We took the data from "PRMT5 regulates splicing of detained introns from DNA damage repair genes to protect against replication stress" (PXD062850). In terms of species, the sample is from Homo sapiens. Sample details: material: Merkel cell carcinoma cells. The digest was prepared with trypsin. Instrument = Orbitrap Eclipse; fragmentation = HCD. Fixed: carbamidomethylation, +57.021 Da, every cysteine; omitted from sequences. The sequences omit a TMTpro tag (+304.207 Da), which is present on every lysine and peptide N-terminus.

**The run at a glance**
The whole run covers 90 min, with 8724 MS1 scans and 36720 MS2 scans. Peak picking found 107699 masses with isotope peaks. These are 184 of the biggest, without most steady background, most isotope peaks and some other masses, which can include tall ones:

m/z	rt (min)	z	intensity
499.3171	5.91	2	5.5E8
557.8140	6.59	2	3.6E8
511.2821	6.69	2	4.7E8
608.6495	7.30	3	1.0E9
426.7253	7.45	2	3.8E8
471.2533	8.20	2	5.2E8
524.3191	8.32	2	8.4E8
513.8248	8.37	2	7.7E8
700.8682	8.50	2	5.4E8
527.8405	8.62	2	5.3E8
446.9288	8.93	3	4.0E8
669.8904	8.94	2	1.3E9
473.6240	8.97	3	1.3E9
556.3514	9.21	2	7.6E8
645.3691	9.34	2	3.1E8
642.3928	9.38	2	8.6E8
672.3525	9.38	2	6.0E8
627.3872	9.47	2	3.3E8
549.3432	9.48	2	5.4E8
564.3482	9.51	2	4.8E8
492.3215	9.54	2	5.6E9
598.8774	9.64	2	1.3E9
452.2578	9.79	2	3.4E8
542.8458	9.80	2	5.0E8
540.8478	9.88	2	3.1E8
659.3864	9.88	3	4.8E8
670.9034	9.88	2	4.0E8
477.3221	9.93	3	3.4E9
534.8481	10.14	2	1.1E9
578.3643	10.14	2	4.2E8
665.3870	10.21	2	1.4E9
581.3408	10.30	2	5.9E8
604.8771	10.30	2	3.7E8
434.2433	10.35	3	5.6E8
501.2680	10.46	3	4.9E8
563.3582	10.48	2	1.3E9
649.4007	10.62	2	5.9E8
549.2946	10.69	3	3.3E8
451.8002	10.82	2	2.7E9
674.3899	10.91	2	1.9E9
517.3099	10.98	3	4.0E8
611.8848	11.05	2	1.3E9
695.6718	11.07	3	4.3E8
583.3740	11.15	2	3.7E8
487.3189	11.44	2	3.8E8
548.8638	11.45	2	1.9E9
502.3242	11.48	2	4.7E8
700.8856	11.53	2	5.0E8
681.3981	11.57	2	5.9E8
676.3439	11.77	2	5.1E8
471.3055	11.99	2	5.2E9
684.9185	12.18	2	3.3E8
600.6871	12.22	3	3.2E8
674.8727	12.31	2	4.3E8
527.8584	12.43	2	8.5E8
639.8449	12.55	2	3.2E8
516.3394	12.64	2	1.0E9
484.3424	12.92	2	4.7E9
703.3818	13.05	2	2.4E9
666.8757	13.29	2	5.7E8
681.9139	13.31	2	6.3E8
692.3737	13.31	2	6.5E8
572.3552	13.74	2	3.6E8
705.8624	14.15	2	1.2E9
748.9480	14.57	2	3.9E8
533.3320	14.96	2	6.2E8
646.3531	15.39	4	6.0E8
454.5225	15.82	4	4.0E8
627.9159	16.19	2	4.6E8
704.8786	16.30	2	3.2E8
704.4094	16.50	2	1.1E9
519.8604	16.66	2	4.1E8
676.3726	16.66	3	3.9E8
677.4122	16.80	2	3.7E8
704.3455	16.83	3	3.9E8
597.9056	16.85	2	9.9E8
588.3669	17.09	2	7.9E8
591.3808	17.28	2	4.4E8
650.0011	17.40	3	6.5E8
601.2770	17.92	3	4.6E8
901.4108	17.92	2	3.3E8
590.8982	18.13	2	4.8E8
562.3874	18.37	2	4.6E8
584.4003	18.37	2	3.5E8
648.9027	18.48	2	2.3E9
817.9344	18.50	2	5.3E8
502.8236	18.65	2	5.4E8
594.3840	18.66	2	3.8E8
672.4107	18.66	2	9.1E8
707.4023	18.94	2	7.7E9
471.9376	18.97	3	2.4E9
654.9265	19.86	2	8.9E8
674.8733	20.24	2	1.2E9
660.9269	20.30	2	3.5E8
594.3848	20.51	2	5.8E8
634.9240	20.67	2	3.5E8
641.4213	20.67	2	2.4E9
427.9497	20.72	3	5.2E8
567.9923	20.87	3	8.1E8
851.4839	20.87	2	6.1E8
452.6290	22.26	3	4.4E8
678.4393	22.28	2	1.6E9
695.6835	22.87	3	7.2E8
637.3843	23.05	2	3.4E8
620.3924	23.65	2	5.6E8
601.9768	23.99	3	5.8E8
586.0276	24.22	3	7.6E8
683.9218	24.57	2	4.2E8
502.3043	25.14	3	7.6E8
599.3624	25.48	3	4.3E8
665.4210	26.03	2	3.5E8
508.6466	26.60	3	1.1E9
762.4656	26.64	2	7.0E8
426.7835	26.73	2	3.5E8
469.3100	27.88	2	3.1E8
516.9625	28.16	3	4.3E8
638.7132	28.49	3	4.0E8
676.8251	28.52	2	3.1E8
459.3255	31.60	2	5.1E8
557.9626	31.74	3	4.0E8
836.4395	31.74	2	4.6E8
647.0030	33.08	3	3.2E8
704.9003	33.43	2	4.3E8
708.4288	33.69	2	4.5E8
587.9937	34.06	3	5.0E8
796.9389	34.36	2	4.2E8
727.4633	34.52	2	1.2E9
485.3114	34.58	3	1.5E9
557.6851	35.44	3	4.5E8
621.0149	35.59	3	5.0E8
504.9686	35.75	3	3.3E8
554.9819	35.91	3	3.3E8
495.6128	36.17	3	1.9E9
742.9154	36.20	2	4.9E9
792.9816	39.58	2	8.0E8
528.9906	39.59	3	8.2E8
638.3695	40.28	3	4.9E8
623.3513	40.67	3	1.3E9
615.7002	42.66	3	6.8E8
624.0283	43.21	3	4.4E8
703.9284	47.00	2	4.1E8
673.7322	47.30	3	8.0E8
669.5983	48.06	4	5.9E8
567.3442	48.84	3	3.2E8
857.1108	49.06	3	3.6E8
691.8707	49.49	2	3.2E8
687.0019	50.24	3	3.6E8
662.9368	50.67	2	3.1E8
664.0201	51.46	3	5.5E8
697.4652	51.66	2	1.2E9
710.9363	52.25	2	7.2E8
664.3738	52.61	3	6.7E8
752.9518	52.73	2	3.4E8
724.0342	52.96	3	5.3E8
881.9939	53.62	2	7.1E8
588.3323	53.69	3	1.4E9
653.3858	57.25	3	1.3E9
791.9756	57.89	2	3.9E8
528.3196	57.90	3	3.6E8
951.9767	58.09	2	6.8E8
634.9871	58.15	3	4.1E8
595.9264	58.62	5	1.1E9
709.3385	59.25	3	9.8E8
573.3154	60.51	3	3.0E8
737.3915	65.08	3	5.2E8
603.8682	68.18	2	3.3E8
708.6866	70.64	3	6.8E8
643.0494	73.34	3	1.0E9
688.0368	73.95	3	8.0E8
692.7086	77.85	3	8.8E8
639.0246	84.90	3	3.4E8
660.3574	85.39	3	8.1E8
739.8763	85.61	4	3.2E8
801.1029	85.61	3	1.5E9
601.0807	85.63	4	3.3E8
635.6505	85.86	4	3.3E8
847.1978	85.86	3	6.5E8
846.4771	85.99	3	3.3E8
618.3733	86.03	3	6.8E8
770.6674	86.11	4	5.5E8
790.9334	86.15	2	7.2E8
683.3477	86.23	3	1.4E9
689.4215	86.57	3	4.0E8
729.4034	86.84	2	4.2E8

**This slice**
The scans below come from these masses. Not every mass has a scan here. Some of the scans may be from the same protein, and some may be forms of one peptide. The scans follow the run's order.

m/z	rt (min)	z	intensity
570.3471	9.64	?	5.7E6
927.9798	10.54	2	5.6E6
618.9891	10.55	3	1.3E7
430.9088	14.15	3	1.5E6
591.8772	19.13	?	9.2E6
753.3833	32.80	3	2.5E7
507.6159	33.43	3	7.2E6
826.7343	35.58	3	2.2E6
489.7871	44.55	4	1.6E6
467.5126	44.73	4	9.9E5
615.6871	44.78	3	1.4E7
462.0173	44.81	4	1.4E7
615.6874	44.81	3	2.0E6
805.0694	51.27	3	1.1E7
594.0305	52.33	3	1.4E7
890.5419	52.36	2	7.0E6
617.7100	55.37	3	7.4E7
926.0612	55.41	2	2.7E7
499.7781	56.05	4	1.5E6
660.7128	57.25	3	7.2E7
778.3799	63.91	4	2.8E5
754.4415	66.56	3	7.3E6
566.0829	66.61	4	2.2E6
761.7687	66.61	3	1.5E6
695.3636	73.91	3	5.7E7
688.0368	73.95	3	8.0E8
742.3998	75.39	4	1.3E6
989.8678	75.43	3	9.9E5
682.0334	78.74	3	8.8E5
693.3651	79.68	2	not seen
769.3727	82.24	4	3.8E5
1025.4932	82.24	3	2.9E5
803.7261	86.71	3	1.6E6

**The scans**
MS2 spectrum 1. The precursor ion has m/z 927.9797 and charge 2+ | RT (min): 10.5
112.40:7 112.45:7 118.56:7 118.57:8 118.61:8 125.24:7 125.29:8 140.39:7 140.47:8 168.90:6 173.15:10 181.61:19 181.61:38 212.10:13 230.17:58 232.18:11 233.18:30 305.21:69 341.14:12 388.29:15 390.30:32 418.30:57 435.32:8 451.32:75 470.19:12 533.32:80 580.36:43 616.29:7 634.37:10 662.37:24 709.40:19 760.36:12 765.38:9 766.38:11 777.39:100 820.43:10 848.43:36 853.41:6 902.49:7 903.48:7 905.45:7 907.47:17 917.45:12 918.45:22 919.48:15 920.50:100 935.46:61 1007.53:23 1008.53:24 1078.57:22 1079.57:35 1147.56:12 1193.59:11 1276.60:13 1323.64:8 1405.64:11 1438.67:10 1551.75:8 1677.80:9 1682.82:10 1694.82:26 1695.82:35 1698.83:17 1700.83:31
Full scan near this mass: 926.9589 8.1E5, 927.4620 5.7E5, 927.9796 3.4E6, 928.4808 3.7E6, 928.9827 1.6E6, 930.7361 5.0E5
Shortlist: {"LDEDASPNEEK": 0.99}
Source protein: Kinesin light chain 2 (KLC2, Q9H0B6)
Peak assignments: 777.39 = b4, 920.50 = y5, 533.32 = b2, 451.32 = y1, 305.21 = intact tag, 935.46 = b6, 418.30 = b1, 580.36 = y2, 848.43 = b5, 390.30 = a1, 1008.53 = y6 isotope, 662.37 = b3, 1007.53 = y6, 1078.57 = y7, 709.40 = y3, 907.47 = a6, 212.10 = internal PN, 917.45 = b6-H2O, 470.19 = internal PNEE, 341.14 = internal PNE, 1193.59 = y8, 634.37 = a3, 820.43 = a5, 902.49 = y5-H2O

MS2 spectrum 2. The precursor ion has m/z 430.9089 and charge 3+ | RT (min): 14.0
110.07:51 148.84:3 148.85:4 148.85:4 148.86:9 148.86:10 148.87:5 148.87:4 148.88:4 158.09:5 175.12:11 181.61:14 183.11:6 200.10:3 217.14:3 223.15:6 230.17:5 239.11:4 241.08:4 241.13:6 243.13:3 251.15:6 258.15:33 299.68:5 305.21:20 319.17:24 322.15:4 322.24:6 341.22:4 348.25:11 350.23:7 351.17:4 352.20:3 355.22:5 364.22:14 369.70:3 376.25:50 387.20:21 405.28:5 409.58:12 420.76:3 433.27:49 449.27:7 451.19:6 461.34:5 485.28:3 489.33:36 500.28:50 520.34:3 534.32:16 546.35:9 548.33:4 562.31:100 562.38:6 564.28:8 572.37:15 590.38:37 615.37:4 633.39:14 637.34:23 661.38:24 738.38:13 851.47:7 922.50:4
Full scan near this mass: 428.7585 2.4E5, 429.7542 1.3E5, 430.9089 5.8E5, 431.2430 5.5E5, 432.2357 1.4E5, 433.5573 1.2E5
Shortlist: {"ALTHLEM[Oxidation]R": 0.99}
Source protein: Metastasis-associated protein MTA2 (MTA2, O94776)
Peak assignments: 110.07 = imm H, 500.28 = y4-CH4SO, 376.25 = b1, 590.38 = b3, 489.33 = b2, 258.15 = y2-CH4SO, 319.17 = y5-CH4SO++, 637.34 = y5-CH4SO, 387.20 = y3-CH4SO, 305.21 = intact tag, 572.37 = b3-H2O, 364.22 = b4++, 738.38 = y6-CH4SO, 409.58 = precursor-CH4SO+++, 348.25 = a1, 175.12 = y1, 564.28 = y4, 851.47 = y7-CH4SO, 451.19 = y3, 562.38 = a3, 355.22 = b4-H2O++, 461.34 = a2, 158.09 = y1-NH3, 351.17 = y5++, 322.15 = y2, 485.28 = b6++, 420.76 = b5++, 352.20 = internal LTH

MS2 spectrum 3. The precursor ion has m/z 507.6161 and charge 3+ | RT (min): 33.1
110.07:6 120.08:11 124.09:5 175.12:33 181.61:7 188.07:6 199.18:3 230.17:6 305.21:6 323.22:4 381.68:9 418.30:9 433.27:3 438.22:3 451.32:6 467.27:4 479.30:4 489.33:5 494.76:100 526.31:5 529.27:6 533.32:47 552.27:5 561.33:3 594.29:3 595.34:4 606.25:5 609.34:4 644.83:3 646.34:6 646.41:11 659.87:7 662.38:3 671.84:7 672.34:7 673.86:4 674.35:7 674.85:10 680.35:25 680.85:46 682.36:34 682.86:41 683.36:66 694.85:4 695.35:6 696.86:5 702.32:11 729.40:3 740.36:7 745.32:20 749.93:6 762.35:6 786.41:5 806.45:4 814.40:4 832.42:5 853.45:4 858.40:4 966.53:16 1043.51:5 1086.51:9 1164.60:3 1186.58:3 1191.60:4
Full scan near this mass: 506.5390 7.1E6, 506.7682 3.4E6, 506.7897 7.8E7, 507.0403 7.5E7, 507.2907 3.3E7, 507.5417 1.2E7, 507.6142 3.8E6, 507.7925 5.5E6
Shortlist: {"IDIIPNPQER and a sodium ion in place of a proton (+21.982 Da), position not fixed by the fragments": 0.90}
Source protein: Heat shock protein HSP 90-beta (HSP90AB1, P08238) (or a close relative)
Peak assignments: 494.76 = y8++, 533.32 = b2, 175.12 = y1, 745.32 = y6-NH3, 646.41 = b3, 418.30 = b1, 381.68 = y6++, 1086.51 = y9-NH3, 762.35 = y6, 305.21 = intact tag, 552.27 = y9++, 858.40 = y7-NH3, 438.22 = y7++

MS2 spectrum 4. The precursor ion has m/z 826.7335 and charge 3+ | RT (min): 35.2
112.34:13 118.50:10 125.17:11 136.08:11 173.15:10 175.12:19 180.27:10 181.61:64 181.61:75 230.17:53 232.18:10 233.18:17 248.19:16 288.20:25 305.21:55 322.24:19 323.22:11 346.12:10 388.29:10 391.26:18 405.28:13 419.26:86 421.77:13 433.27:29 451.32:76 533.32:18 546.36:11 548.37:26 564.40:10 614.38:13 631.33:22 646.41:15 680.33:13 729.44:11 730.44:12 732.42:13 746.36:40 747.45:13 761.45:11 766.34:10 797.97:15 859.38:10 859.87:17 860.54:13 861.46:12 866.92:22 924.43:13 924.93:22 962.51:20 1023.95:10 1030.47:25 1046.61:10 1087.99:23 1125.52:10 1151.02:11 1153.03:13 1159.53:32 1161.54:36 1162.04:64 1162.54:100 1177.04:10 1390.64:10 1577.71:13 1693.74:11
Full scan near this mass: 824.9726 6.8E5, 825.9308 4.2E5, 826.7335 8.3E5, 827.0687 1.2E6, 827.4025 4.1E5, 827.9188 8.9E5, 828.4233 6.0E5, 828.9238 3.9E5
Shortlist: {"NPDDITQEEYGEFYK + a sodium ion in place of a proton (+21.982 Da) (site open)": 0.90}
Source protein: Heat shock protein HSP 90-beta (HSP90AB1, P08238)
Peak assignments: 419.26 = b1, 451.32 = y1, 305.21 = intact tag, 746.36 = b4, 1030.47 = y14++, 866.92 = y11++, 924.93 = y12++ isotope, 631.33 = b3, 391.26 = a1, 614.38 = y2, 924.43 = y12++, 761.45 = y3, 136.08 = imm Y, 1390.64 = y8

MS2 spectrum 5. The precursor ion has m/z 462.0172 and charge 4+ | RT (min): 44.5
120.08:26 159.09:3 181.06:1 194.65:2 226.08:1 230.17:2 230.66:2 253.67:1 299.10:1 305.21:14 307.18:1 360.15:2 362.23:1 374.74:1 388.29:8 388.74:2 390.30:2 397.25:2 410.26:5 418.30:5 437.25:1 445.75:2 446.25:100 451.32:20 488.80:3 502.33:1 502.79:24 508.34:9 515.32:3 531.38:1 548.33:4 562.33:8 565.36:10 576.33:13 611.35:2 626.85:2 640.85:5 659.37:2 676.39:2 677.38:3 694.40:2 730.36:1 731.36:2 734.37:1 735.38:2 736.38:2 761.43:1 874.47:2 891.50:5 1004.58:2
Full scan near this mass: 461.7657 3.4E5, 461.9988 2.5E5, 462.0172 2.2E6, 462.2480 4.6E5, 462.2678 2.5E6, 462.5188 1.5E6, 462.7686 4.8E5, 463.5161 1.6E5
Shortlist: {"RAPFDLFENK": 0.99}
Source protein: Heat shock protein HSP 90-beta (HSP90AB1, P08238) (or a close relative)
Peak assignments: 446.25 = b5++, 120.08 = imm F, 502.79 = b6++, 451.32 = y1, 305.21 = intact tag, 576.33 = b7++, 565.36 = y2, 891.50 = b5, 640.85 = b8++, 548.33 = y2-NH3, 515.32 = b2-NH3, 677.38 = y3-NH3, 1004.58 = b6, 360.15 = internal PFD, 676.39 = y3-H2O, 388.74 = b4++, 874.47 = b5-NH3, 694.40 = y3, 437.25 = b5-H2O++

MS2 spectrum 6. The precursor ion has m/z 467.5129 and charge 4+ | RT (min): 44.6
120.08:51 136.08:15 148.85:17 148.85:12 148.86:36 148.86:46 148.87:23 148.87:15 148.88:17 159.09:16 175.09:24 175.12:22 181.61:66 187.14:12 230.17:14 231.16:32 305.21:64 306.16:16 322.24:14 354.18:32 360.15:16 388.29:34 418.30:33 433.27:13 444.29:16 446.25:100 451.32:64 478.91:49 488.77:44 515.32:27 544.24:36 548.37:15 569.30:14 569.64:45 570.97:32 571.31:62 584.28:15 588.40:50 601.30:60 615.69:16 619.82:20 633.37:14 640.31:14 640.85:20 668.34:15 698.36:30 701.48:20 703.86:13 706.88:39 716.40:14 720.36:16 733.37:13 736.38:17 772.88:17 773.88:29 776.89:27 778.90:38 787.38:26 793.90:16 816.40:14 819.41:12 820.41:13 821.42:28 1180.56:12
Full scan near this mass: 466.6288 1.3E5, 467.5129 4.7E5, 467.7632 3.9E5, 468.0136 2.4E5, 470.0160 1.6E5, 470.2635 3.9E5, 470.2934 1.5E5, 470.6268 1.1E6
Shortlist: {"RAPFDLFENK, carrying a sodium ion in place of a proton (+21.982 Da) at an undetermined site": 0.90}
Source protein: Heat shock protein HSP 90-beta (HSP90AB1, P08238) (or a close relative)
Peak assignments: 446.25 = b5++, 451.32 = y1, 305.21 = intact tag, 120.08 = imm F, 488.77 = y5++, 231.16 = b1++, 515.32 = b2-NH3, 619.82 = y7++, 360.15 = internal PFD, 668.34 = y8++, 703.86 = y9++

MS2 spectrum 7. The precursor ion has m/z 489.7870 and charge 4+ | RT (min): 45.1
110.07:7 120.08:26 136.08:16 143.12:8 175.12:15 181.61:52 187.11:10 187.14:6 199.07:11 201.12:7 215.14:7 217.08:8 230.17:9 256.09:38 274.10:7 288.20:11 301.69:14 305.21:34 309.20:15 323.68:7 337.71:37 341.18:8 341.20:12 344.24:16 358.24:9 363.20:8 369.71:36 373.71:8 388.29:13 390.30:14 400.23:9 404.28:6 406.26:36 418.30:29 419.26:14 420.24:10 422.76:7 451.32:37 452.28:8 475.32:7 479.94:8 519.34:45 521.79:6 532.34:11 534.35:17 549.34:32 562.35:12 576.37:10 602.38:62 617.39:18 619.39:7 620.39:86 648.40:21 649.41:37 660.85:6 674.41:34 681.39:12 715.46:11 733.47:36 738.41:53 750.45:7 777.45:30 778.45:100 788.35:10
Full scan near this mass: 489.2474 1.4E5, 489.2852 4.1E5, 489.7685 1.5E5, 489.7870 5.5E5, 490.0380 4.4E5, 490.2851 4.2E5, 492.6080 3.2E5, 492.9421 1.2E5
Shortlist: {"TLTIVDTGIGM[Oxidation]T[Dehydrated]K": 0.45, "TLTLVDTGIGM[Oxidation]T[Dehydrated]K": 0.45}
These differ only by I and L, which have the same mass.
Source protein: Heat shock protein HSP 90-beta (HSP90AB1, P08238) (or a close relative)
Peak assignments for the leading candidate: 620.39 = b3, 602.38 = b3-H2O, 738.41 = y4, 519.34 = b2, 256.09 = internal DTG-H2O, 451.32 = y1, 337.71 = y4-CH4SO++, 733.47 = b4, 406.26 = b1, 369.71 = y4++, 674.41 = y4-CH4SO, 305.21 = intact tag, 617.39 = y3-CH4SO, 534.35 = y2, 309.20 = y3-CH4SO++, 681.39 = y3, 341.20 = y3++, 715.46 = b4-H2O, 274.10 = internal DTG

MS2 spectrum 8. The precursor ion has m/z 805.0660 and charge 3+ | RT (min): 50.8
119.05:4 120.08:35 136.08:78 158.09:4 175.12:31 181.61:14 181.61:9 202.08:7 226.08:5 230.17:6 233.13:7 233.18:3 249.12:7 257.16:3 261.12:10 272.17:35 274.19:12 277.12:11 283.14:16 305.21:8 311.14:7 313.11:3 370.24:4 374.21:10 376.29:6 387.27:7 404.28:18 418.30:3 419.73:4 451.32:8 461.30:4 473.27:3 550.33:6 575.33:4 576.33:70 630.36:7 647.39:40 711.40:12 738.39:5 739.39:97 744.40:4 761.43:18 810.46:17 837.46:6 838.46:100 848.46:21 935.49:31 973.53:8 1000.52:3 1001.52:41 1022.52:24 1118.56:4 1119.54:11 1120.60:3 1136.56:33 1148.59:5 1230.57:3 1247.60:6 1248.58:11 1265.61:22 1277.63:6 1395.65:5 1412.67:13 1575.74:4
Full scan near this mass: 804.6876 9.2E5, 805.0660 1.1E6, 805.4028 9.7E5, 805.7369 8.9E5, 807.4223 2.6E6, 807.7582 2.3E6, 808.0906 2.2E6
Shortlist: {"VGDYVYFENSSSNPYLVR": 0.99}
Source protein: Metastasis-associated protein MTA2 (MTA2, O94776)
Peak assignments: 838.46 = b5, 739.39 = b4, 136.08 = imm Y, 576.33 = b3, 1001.52 = b6, 647.39 = y5, 120.08 = imm F, 1136.56 = y10, 175.12 = y1, 935.49 = y8, 1022.52 = y9, 1265.61 = y11, 848.46 = y7, 404.28 = b1, 761.43 = y6, 810.46 = a5, 283.14 = internal YF-CO, 1412.67 = y12, 711.40 = a4, 274.19 = y2, 277.12 = internal FE, 1119.54 = y10-NH3, 1248.58 = y11-NH3, 261.12 = internal PY, 374.21 = internal PYL, 973.53 = a6, 305.21 = intact tag, 202.08 = internal NS, 630.36 = y5-NH3, 387.27 = y3, 249.12 = internal FE-CO, 311.14 = internal YF, 233.13 = internal PY-CO, 376.29 = a1, 1247.60 = y11-H2O, 1277.63 = b8, 550.33 = y4, 1395.65 = y12-NH3, 1148.59 = b7, 461.30 = b2, 370.24 = y3-NH3, 1118.56 = y10-H2O, 158.09 = y1-NH3, 1575.74 = y13, 744.40 = y6-NH3, 1120.60 = a7, 473.27 = internal PYLV, 257.16 = y2-NH3

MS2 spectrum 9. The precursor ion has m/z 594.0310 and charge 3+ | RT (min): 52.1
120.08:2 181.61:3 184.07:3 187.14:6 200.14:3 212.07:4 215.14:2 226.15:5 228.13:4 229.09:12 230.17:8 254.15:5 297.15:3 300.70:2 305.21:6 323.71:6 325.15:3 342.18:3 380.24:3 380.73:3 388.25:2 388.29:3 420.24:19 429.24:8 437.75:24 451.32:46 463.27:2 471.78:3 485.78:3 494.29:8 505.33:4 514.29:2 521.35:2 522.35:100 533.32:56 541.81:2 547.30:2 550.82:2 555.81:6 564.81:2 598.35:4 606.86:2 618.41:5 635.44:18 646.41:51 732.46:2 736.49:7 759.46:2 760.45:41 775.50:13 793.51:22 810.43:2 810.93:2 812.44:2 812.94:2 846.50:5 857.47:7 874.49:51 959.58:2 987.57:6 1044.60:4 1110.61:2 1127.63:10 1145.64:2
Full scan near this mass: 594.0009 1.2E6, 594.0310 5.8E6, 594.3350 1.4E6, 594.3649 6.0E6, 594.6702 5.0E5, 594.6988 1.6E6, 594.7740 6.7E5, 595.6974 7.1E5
Shortlist: {"DLINNLGTIAK": 0.99}
Source protein: Heat shock protein HSP 90-beta (HSP90AB1, P08238) (or a close relative)
Peak assignments: 522.35 = y2, 533.32 = b2, 874.49 = b5, 646.41 = b3, 451.32 = y1, 760.45 = b4, 793.51 = y5, 420.24 = b1, 635.44 = y3, 775.50 = y5-H2O, 229.09 = internal NN, 1127.63 = b8-H2O, 857.47 = b5-NH3, 736.49 = y4, 187.14 = internal TI-CO, 987.57 = b6, 305.21 = intact tag, 618.41 = a3, 846.50 = a5, 228.13 = internal IN, 1044.60 = b7, 505.33 = a2, 200.14 = internal IN-CO, 342.18 = internal INN, 1145.64 = b8, 388.25 = y5-H2O++, 732.46 = a4, 959.58 = a6, 215.14 = internal TI

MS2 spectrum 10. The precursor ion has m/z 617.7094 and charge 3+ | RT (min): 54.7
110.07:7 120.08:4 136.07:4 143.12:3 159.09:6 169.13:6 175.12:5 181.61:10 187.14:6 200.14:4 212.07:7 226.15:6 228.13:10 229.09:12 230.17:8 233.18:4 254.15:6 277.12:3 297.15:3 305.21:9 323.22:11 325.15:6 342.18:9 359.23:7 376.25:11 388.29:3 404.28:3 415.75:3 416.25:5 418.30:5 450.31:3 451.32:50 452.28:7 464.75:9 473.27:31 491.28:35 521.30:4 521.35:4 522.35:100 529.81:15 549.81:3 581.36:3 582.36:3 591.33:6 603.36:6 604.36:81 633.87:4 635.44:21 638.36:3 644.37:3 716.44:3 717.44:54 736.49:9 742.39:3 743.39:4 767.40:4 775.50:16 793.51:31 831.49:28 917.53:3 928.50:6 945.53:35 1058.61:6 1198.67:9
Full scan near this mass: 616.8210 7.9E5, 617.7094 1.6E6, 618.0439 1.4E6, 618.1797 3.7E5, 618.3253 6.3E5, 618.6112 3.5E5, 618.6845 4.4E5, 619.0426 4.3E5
Compared with scan 9, this peptide measures about 71.04 Da heavier. Shared peaks include scan 9's y1, y2, y3, y4 and y5. Shifted by that mass: that scan's b1 to 491.28 (b2 here), b2 to 604.36 (b3 here), b3 to 717.44 (b4 here), b4 to 831.49 (b5 here), b5 to 945.53 (b6 here).
Shortlist: {"ADLINNLGTIAK": 0.99}
Source protein: Heat shock protein HSP 90-beta (HSP90AB1, P08238) (or a close relative)
Peak assignments: 522.35 = y2, 604.36 = b3, 717.44 = b4, 451.32 = y1, 491.28 = b2, 945.53 = b6, 793.51 = y5, 473.27 = b2-H2O, 831.49 = b5, 635.44 = y3, 775.50 = y5-H2O, 229.09 = internal NN, 376.25 = b1, 228.13 = internal IN, 1198.67 = b9-H2O, 305.21 = intact tag, 342.18 = internal INN, 736.49 = y4, 1058.61 = b7, 928.50 = b6-NH3, 200.14 = internal IN-CO, 917.53 = a6

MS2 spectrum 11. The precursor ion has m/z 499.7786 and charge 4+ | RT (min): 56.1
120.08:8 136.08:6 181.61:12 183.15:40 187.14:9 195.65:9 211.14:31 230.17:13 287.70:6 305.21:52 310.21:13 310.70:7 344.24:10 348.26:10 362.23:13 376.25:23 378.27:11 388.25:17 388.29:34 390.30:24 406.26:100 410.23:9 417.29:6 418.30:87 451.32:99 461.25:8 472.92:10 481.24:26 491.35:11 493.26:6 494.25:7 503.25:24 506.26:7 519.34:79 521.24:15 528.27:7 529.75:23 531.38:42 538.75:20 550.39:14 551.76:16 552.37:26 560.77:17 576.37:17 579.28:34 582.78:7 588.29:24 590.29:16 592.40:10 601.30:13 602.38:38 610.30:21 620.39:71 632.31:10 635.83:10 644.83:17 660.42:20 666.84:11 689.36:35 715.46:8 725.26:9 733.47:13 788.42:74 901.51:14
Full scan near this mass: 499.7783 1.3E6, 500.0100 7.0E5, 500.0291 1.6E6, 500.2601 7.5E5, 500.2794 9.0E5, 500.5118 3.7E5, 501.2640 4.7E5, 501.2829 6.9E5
Shortlist: {"TLTIVDTGIGMTK with a calcium ion in place of two protons (+37.947 Da) (unlocalised)": 0.45, "TLTLVDTGIGMTK + a calcium ion in place of two protons (+37.947 Da) (site open)": 0.45}
These differ only by I and L, which have the same mass.
Source protein: Heat shock protein HSP 90-beta (HSP90AB1, P08238) (or a close relative)
Peak assignments for the leading candidate: 406.26 = b1, 451.32 = y1, 519.34 = b2, 620.39 = b3, 305.21 = intact tag, 602.38 = b3-H2O, 552.37 = y2, 733.47 = b4, 491.35 = a2, 378.27 = a1, 632.31 = y9++, 592.40 = a3, 715.46 = b4-H2O, 582.78 = y8++

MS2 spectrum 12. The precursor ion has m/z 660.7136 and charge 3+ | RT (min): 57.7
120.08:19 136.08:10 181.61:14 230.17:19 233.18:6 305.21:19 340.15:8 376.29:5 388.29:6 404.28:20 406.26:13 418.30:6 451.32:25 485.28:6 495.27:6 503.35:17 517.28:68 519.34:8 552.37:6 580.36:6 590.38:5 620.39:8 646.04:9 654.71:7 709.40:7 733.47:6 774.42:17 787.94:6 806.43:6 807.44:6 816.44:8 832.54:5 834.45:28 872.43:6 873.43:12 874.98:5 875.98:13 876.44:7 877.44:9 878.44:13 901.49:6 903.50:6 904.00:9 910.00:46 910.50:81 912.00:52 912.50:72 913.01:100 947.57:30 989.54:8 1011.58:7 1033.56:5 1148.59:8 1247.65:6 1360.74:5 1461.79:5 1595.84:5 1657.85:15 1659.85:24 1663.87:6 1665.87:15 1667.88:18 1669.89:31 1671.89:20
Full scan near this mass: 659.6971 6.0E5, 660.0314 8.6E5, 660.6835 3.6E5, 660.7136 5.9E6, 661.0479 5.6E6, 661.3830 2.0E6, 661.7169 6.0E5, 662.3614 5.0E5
Shortlist: unknown

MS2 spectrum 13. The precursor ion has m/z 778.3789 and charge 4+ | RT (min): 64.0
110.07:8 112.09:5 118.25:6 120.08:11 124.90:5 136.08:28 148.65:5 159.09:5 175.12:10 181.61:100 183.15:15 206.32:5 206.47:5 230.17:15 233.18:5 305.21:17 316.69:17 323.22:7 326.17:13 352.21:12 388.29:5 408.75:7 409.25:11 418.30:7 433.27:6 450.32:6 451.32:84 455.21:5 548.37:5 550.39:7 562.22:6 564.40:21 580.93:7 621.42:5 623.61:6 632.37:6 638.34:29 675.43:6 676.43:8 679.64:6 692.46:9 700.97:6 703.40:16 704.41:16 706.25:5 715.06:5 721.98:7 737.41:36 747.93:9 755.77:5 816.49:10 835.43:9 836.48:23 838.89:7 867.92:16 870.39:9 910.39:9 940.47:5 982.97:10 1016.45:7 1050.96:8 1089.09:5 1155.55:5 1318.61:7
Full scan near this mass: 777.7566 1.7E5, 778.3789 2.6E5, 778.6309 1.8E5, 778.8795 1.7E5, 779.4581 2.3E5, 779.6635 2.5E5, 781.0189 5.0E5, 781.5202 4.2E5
Shortlist: {"GFEVVYM[Oxidation]TEPIDEYCVQQLK and a calcium ion in place of two protons (+37.947 Da), position not fixed by the fragments": 0.40}
Source protein: Heat shock protein HSP 90-beta (HSP90AB1, P08238) (or a close relative), if the peptide is right
Peak assignments: 451.32 = y1, 737.41 = b4, 638.34 = b3, 136.08 = imm Y, 836.48 = b5, 564.40 = y2, 305.21 = intact tag, 867.92 = y11++, 120.08 = imm F, 982.97 = y13++, 692.46 = y3, 675.43 = y3-NH3

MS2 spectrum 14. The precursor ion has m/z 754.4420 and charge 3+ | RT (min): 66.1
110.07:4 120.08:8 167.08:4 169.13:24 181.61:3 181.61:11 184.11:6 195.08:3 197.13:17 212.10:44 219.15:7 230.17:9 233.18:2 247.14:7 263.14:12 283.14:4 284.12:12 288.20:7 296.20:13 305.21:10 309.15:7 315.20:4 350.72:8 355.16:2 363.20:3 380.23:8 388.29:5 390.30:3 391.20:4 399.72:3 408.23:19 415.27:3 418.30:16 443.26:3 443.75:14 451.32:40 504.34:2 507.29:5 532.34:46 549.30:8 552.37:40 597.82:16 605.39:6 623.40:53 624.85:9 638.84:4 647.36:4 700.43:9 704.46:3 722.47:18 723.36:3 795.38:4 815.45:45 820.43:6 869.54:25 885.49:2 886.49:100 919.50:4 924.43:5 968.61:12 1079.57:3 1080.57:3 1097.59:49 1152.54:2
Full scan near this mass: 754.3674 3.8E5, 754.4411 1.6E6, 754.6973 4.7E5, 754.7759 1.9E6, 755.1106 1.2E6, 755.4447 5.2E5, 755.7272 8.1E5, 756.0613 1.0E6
Shortlist: {"LNPADAPNPVVFVATK": 0.99}
Source protein: Metastasis-associated protein MTA2 (MTA2, O94776)
Peak assignments: 886.49 = b6, 623.40 = y3, 1097.59 = b8, 532.34 = b2, 815.45 = b5, 212.10 = internal NP, 552.37 = y2, 451.32 = y1, 869.54 = y5, 169.13 = internal PV-CO, 722.47 = y4, 197.13 = internal PV, 418.30 = b1, 296.20 = internal PVV, 284.12 = internal PAD, 968.61 = y6, 305.21 = intact tag, 700.43 = b4, 120.08 = imm F, 219.15 = internal VF-CO, 309.15 = internal PNP, 247.14 = internal VF, 184.11 = internal NP-CO, 605.39 = y3-H2O, 507.29 = internal PNPVV, 283.14 = internal NPA, 1080.57 = b8-NH3, 390.30 = a1, 704.46 = y4-H2O, 443.26 = internal PVVF, 1079.57 = b8-H2O, 504.34 = a2, 355.16 = internal PADA

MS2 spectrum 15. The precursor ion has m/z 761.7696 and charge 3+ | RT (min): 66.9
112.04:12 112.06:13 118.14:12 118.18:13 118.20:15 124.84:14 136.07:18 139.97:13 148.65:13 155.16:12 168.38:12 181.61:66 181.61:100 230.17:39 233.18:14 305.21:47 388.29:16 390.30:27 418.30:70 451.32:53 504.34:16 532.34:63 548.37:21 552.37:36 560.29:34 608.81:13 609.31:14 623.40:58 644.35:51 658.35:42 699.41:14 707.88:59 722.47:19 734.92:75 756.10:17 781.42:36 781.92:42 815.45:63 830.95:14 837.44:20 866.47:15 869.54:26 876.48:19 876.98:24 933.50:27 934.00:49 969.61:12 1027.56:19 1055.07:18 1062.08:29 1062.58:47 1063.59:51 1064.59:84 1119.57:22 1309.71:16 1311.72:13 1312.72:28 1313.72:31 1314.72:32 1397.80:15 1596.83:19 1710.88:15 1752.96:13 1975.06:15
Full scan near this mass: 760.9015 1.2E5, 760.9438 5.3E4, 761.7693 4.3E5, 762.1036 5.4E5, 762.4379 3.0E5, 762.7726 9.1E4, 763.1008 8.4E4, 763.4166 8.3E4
Shortlist: unknown

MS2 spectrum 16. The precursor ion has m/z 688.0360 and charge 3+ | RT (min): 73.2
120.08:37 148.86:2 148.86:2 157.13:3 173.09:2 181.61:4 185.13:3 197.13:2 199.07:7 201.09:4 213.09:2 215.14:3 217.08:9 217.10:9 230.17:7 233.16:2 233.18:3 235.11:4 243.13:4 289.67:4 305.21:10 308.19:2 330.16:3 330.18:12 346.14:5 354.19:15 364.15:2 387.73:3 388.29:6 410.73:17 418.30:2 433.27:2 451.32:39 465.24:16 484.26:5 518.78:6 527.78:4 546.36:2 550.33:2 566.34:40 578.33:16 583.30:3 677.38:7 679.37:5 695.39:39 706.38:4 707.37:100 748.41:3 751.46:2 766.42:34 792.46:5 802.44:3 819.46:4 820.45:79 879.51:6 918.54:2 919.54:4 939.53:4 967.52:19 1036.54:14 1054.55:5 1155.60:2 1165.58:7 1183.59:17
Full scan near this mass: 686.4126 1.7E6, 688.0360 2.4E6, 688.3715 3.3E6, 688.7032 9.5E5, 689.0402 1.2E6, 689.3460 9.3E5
Shortlist: {"CLELFSELAEDK": 0.99}
Source protein: Heat shock protein HSP 90-beta (HSP90AB1, P08238)
Peak assignments: 707.37 = b3, 820.45 = b4, 566.34 = y2, 695.39 = y3, 451.32 = y1, 120.08 = imm F, 766.42 = y4, 967.52 = b5, 1183.59 = b7, 578.33 = b2, 465.24 = b1, 1036.54 = b6-H2O, 305.21 = intact tag, 217.08 = internal SE, 217.10 = internal FS-H2O, 199.07 = internal SE-H2O, 1165.58 = b7-H2O, 677.38 = y3-H2O, 879.51 = y5, 1054.55 = b6, 792.46 = a4, 346.14 = internal FSE-H2O, 679.37 = a3, 243.13 = internal LE, 235.11 = internal FS, 939.53 = a5, 201.09 = internal AE, 802.44 = b4-H2O, 748.41 = y4-H2O, 330.16 = internal SEL, 215.14 = internal LE-CO, 185.13 = internal LA, 157.13 = internal LA-CO, 550.33 = a2, 1155.60 = a7, 364.15 = internal FSE, 173.09 = internal AE-CO

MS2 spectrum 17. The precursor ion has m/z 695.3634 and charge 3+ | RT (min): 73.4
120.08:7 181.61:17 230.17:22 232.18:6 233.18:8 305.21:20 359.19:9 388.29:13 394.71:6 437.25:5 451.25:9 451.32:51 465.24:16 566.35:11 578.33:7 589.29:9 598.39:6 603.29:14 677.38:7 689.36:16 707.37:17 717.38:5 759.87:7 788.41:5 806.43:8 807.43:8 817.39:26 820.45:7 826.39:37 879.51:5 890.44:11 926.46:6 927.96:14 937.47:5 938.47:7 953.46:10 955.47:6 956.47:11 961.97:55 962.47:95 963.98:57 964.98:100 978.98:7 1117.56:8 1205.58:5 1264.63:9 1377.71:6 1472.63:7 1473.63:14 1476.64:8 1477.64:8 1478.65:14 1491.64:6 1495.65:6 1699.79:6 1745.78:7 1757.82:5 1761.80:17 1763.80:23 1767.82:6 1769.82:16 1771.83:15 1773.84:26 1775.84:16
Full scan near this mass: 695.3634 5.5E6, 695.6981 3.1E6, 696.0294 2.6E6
Relative to scan 16, this peptide measures about 21.98 Da heavier. Shared peaks include that scan's b1, b2, b3, b4, y1 and y2. Shifted by that mass: scan 16's y4 to 788.41.
Shortlist: {"CLELFSELAEDK + a sodium ion in place of a proton (+21.982 Da) (site open)": 0.90}
Source protein: Heat shock protein HSP 90-beta (HSP90AB1, P08238)
Peak assignments: 451.32 = y1, 305.21 = intact tag, 707.37 = b3, 689.36 = y9++, 465.24 = b1, 566.35 = y2, 451.25 = y5++, 1264.63 = y8, 1117.56 = y7, 120.08 = imm F, 578.33 = b2, 820.45 = b4, 1377.71 = y9, 437.25 = a1, 788.41 = y4

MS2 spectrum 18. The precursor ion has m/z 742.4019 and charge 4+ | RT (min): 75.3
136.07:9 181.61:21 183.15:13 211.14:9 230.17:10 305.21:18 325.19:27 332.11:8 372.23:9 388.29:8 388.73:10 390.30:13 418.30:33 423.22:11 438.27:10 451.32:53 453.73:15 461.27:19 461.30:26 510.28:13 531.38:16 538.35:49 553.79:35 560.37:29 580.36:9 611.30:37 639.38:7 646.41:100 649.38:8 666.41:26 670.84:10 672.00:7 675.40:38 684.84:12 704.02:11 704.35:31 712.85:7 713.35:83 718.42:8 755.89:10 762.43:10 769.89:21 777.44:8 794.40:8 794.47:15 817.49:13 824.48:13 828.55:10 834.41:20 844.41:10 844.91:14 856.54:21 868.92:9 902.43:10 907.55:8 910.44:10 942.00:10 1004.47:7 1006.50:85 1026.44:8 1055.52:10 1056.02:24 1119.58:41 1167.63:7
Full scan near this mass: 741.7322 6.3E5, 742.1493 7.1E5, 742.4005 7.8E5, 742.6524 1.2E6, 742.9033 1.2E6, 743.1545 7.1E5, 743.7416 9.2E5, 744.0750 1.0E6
Shortlist: {"GVVDSEDLPLNISREMLQQSK": 0.90}
Source protein: Heat shock protein HSP 90-beta (HSP90AB1, P08238) (or a close relative)
Peak assignments: 1006.50 = b7, 451.32 = y1, 538.35 = y2, 1119.58 = b8, 675.40 = b4, 560.37 = b3, 325.19 = internal PLN, 461.30 = b2, 666.41 = y3, 305.21 = intact tag, 794.47 = y4, 438.27 = internal LPLN, 388.73 = y4-H2O++, 762.43 = b5, 649.38 = y3-NH3, 332.11 = internal DSE, 907.55 = y5, 777.44 = y4-NH3, 1167.63 = y7

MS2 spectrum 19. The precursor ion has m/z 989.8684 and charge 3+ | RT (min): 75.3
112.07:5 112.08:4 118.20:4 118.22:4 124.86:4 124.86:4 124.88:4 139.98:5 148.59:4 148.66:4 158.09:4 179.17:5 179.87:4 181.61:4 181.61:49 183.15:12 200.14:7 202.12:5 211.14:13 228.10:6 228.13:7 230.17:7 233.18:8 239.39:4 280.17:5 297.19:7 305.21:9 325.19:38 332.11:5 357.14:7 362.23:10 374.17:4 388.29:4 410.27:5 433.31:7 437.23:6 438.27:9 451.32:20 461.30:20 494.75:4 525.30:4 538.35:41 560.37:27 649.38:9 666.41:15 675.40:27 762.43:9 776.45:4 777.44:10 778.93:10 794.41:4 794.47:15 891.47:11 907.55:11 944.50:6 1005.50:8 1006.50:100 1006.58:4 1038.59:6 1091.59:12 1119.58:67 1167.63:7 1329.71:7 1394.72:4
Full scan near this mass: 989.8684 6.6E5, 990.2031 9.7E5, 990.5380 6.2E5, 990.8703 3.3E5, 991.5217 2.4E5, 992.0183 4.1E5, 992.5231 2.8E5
Relative to scan 18, this peptide measures about 1.00 Da heavier. Recurring here: that scan's b7, b8, y1, y2, y3, y4, y5 and y7.
Shortlist: {"GVVDSEDLPLN[Deamidated]ISREMLQQSK": 0.65, "GVVDSEDLPLNISREMLQQSK via the M+1 peak": 0.25}
The 1 Da shift has two readings: isotope or deamidation.
Source protein: Heat shock protein HSP 90-beta (HSP90AB1, P08238) (or a close relative)
Peak assignments for the leading candidate: 1006.50 = b7, 1119.58 = b8, 538.35 = y2, 675.40 = b4, 560.37 = b3, 461.30 = b2, 451.32 = y1, 666.41 = y3, 794.47 = y4, 211.14 = internal LP, 183.15 = internal LP-CO, 1091.59 = a8, 891.47 = b6, 907.55 = y5, 777.44 = y4-NH3, 362.23 = b1, 305.21 = intact tag, 649.38 = y3-NH3, 762.43 = b5, 1167.63 = y7, 1329.71 = b10, 433.31 = a2, 1038.59 = y6, 332.11 = internal DSE, 776.45 = y4-H2O

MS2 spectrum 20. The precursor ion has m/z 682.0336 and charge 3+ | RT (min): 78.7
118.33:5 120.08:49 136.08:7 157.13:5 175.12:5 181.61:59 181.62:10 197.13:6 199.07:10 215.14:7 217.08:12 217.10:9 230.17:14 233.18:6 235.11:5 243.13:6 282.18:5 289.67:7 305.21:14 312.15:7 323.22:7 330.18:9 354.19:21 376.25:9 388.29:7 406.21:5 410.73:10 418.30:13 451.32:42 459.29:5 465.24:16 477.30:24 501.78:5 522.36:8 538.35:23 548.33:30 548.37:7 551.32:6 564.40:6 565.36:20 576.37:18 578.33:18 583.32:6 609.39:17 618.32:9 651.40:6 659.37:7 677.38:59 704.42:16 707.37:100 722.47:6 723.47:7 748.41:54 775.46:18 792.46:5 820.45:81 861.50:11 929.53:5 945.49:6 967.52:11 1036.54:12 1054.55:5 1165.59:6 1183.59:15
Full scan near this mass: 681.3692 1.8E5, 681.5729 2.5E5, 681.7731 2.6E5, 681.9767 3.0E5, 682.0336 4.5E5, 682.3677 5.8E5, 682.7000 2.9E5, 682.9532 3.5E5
Relative to scan 16, the neutral mass is about 18.01 Da lighter. The peaks in common include scan 16's b1, b2, b3, b4, b5, b6, b7 and y1. Moved by the same mass: scan 16's y2 to 548.33, y3 to 677.38, y4 to 748.41, y5 to 861.50.
Shortlist: {"CLELFSELAED[Dehydrated]K": 0.90}
Source protein: Heat shock protein HSP 90-beta (HSP90AB1, P08238)
Peak assignments: 707.37 = b3, 820.45 = b4, 677.38 = y3, 748.41 = y4, 120.08 = imm F, 451.32 = y1, 548.33 = y2, 578.33 = b2, 465.24 = b1, 1183.59 = b7, 305.21 = intact tag, 1036.54 = b6-H2O, 217.08 = internal SE, 967.52 = b5, 861.50 = y5, 199.07 = internal SE-H2O, 217.10 = internal FS-H2O, 659.37 = y3-H2O, 215.14 = internal LE-CO, 243.13 = internal LE, 1165.59 = b7-H2O, 792.46 = a4, 235.11 = internal FS, 1054.55 = b6

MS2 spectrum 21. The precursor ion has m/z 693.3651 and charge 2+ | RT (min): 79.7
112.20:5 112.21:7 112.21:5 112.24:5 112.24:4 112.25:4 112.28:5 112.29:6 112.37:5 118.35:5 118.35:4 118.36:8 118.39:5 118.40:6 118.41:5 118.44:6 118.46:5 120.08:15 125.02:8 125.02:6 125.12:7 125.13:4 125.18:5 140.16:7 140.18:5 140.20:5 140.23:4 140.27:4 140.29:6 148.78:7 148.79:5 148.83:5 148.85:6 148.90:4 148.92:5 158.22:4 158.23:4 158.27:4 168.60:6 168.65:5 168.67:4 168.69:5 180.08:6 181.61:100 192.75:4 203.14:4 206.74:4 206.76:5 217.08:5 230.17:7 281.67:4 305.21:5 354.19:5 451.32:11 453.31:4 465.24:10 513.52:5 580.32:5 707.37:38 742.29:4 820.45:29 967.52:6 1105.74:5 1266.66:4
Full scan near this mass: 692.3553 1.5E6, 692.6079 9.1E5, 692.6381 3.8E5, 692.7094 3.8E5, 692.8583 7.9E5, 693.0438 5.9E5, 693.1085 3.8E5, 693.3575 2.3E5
Relative to scan 16, this peptide measures about 676.37 Da lighter. Shared peaks include that scan's b1, b3, b4 and b5. Shifted by that mass: scan 16's y5 to 203.14 (y2 here).
Shortlist: {"CLELFSELA": 0.98}
Source protein: Heat shock protein HSP 90-beta (HSP90AB1, P08238)
Peak assignments: 707.37 = b3, 820.45 = b4, 120.08 = imm F, 465.24 = b1, 967.52 = b5, 305.21 = intact tag, 203.14 = y2

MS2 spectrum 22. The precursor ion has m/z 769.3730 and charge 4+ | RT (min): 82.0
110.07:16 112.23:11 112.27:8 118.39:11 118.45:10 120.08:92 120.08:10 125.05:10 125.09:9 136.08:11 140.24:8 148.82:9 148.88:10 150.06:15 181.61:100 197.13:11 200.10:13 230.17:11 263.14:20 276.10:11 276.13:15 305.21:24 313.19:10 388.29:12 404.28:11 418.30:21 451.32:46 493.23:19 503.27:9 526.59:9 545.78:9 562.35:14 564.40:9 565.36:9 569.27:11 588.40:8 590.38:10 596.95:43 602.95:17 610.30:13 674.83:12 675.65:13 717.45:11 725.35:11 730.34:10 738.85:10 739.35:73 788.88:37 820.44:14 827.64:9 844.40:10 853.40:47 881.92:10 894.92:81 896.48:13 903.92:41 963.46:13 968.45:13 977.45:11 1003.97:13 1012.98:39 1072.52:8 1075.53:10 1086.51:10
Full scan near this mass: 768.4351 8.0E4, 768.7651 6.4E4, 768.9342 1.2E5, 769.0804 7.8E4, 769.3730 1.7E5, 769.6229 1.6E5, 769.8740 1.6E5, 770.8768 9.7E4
Shortlist: {"PEEVHHGEEEVETFAFQAEIAQLM": 0.99}
Source protein: Heat shock protein HSP 90-beta (HSP90AB1, P08238)
Peak assignments: 120.08 = imm F, 894.92 = b13-H2O++, 739.35 = b10++, 853.40 = b12++, 903.92 = b13++, 1012.98 = b15++, 788.88 = b11++, 305.21 = intact tag, 263.14 = y2, 493.23 = b10+++, 602.95 = b13+++, 110.07 = imm H, 150.06 = y1, 276.13 = internal FQ, 968.45 = b14-H2O++, 610.30 = b8++, 1003.97 = b15-H2O++, 896.48 = b5, 200.10 = internal QA, 675.65 = b15+++, 674.83 = b9++, 569.27 = b12+++, 977.45 = b14++, 844.40 = b12-H2O++, 1086.51 = b16++, 730.34 = b10-H2O++, 313.19 = internal IAQ, 545.78 = b7++

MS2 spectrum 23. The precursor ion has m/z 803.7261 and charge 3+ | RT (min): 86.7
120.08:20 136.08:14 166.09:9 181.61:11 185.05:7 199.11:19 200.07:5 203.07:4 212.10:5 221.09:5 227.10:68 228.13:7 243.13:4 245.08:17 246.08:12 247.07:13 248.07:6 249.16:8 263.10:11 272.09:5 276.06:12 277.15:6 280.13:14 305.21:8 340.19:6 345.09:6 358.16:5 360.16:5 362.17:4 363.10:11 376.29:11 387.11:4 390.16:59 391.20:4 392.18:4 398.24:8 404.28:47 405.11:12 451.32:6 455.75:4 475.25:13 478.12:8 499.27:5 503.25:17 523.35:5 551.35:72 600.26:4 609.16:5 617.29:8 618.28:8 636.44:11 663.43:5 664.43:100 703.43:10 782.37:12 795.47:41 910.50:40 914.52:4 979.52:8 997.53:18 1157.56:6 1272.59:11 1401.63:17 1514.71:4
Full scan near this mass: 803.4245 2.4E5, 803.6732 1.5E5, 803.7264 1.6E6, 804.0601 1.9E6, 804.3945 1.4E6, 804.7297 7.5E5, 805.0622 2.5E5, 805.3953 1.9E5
Shortlist: {"VFIMDSCDELIPEYLNF": 0.99}
Source protein: Heat shock protein HSP 90-beta (HSP90AB1, P08238) (or a close relative)
Peak assignments: 664.43 = b3, 551.35 = b2, 227.10 = internal PE, 390.16 = internal PEY, 404.28 = b1, 795.47 = b4, 910.50 = b5, 120.08 = imm F, 199.11 = internal PE-CO, 997.53 = b6, 503.25 = internal IPEY, 245.08 = internal DE, 1401.63 = b9, 136.08 = imm Y, 280.13 = y2, 247.07 = internal MD, 405.11 = internal CDE, 276.06 = internal CD, 782.37 = y6, 263.10 = y2-NH3, 1272.59 = b8, 376.29 = a1, 636.44 = a3, 363.10 = internal DSC, 166.09 = y1, 249.16 = internal YL-CO, 305.21 = intact tag, 979.52 = b6-H2O, 617.29 = internal PEYLN, 478.12 = internal DSCD, 185.05 = internal DS-H2O, 228.13 = internal LN, 248.07 = internal SC, 345.09 = internal DSC-H2O, 1157.56 = b7, 277.15 = internal YL, 340.19 = internal IPE, 523.35 = a2, 358.16 = internal DEL, 360.16 = internal IMD, 1514.71 = b10, 391.20 = internal YLN, 243.13 = internal EL, 203.07 = internal DS

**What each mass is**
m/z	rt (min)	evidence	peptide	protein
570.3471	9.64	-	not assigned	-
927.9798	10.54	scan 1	LDEDASPNEEK	KLC2
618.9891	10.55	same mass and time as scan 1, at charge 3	LDEDASPNEEK	KLC2
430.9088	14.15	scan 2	ALTHLEM[Oxidation]R	MTA2
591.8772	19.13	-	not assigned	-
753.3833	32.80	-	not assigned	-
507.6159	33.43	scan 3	IDIIPNPQER plus a sodium ion in place of a proton (+21.982 Da), site not determined	HSP90AB1 (or a close relative)
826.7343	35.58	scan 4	NPDDITQEEYGEFYK with a sodium ion in place of a proton (+21.982 Da); the site is not settled	HSP90AB1
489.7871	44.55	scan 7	TLTIVDTGIGM[Oxidation]T[Dehydrated]K (I or L uncertain)	HSP90AB1 (or a close relative)
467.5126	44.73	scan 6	RAPFDLFENK and a sodium ion in place of a proton (+21.982 Da), position not fixed by the fragments	HSP90AB1 (or a close relative)
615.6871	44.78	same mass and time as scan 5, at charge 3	RAPFDLFENK	HSP90AB1 (or a close relative)
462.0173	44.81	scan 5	RAPFDLFENK	HSP90AB1 (or a close relative)
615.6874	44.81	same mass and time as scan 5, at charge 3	RAPFDLFENK	HSP90AB1 (or a close relative)
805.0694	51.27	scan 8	VGDYVYFENSSSNPYLVR	MTA2
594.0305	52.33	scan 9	DLINNLGTIAK	HSP90AB1 (or a close relative)
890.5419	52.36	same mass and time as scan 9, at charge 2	DLINNLGTIAK	HSP90AB1 (or a close relative)
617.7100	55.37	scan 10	ADLINNLGTIAK	HSP90AB1 (or a close relative)
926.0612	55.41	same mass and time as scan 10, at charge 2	ADLINNLGTIAK	HSP90AB1 (or a close relative)
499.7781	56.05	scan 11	TLTIVDTGIGMTK + a calcium ion in place of two protons (+37.947 Da) (site open) (I or L uncertain)	HSP90AB1 (or a close relative)
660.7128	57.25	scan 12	not assigned	-
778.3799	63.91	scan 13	GFEVVYM[Oxidation]TEPIDEYCVQQLK + a calcium ion in place of two protons (+37.947 Da) (site open) (only a guess)	HSP90AB1 (or a close relative), if the peptide is right
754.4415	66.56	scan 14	LNPADAPNPVVFVATK	MTA2
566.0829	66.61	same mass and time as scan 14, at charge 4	LNPADAPNPVVFVATK	MTA2
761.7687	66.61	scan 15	not assigned	-
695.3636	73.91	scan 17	CLELFSELAEDK with a sodium ion in place of a proton (+21.982 Da) (unlocalised)	HSP90AB1
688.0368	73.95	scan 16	CLELFSELAEDK	HSP90AB1
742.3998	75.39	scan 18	GVVDSEDLPLNISREMLQQSK	HSP90AB1 (or a close relative)
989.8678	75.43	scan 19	GVVDSEDLPLN[Deamidated]ISREMLQQSK (uncertain)	HSP90AB1 (or a close relative)
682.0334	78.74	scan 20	CLELFSELAED[Dehydrated]K	HSP90AB1
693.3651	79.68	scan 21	CLELFSELA	HSP90AB1
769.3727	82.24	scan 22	PEEVHHGEEEVETFAFQAEIAQLM	HSP90AB1
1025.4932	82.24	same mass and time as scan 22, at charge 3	PEEVHHGEEEVETFAFQAEIAQLM	HSP90AB1
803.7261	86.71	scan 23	VFIMDSCDELIPEYLNF	HSP90AB1 (or a close relative)

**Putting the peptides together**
- Scans 2, 8 and 14: 3 peptides of Metastasis-associated protein MTA2 (MTA2, O94776). These scans cover residues 8-25, 596-611 and 619-626 of its 668 residues.
- Scans 3, 4, 5, 6, 7, 9, 10, 11, 16, 17, 18, 19, 20, 21, 22 and 23: 11 peptides of Heat shock protein HSP 90-beta (HSP90AB1, P08238). These scans cover residues 2-25, 73-107, 292-306, 338-347, 360-376, 379-399 and 412-423 of its 724 residues. 7 of the peptides could also come from a close relative. Scan 13 may belong here too.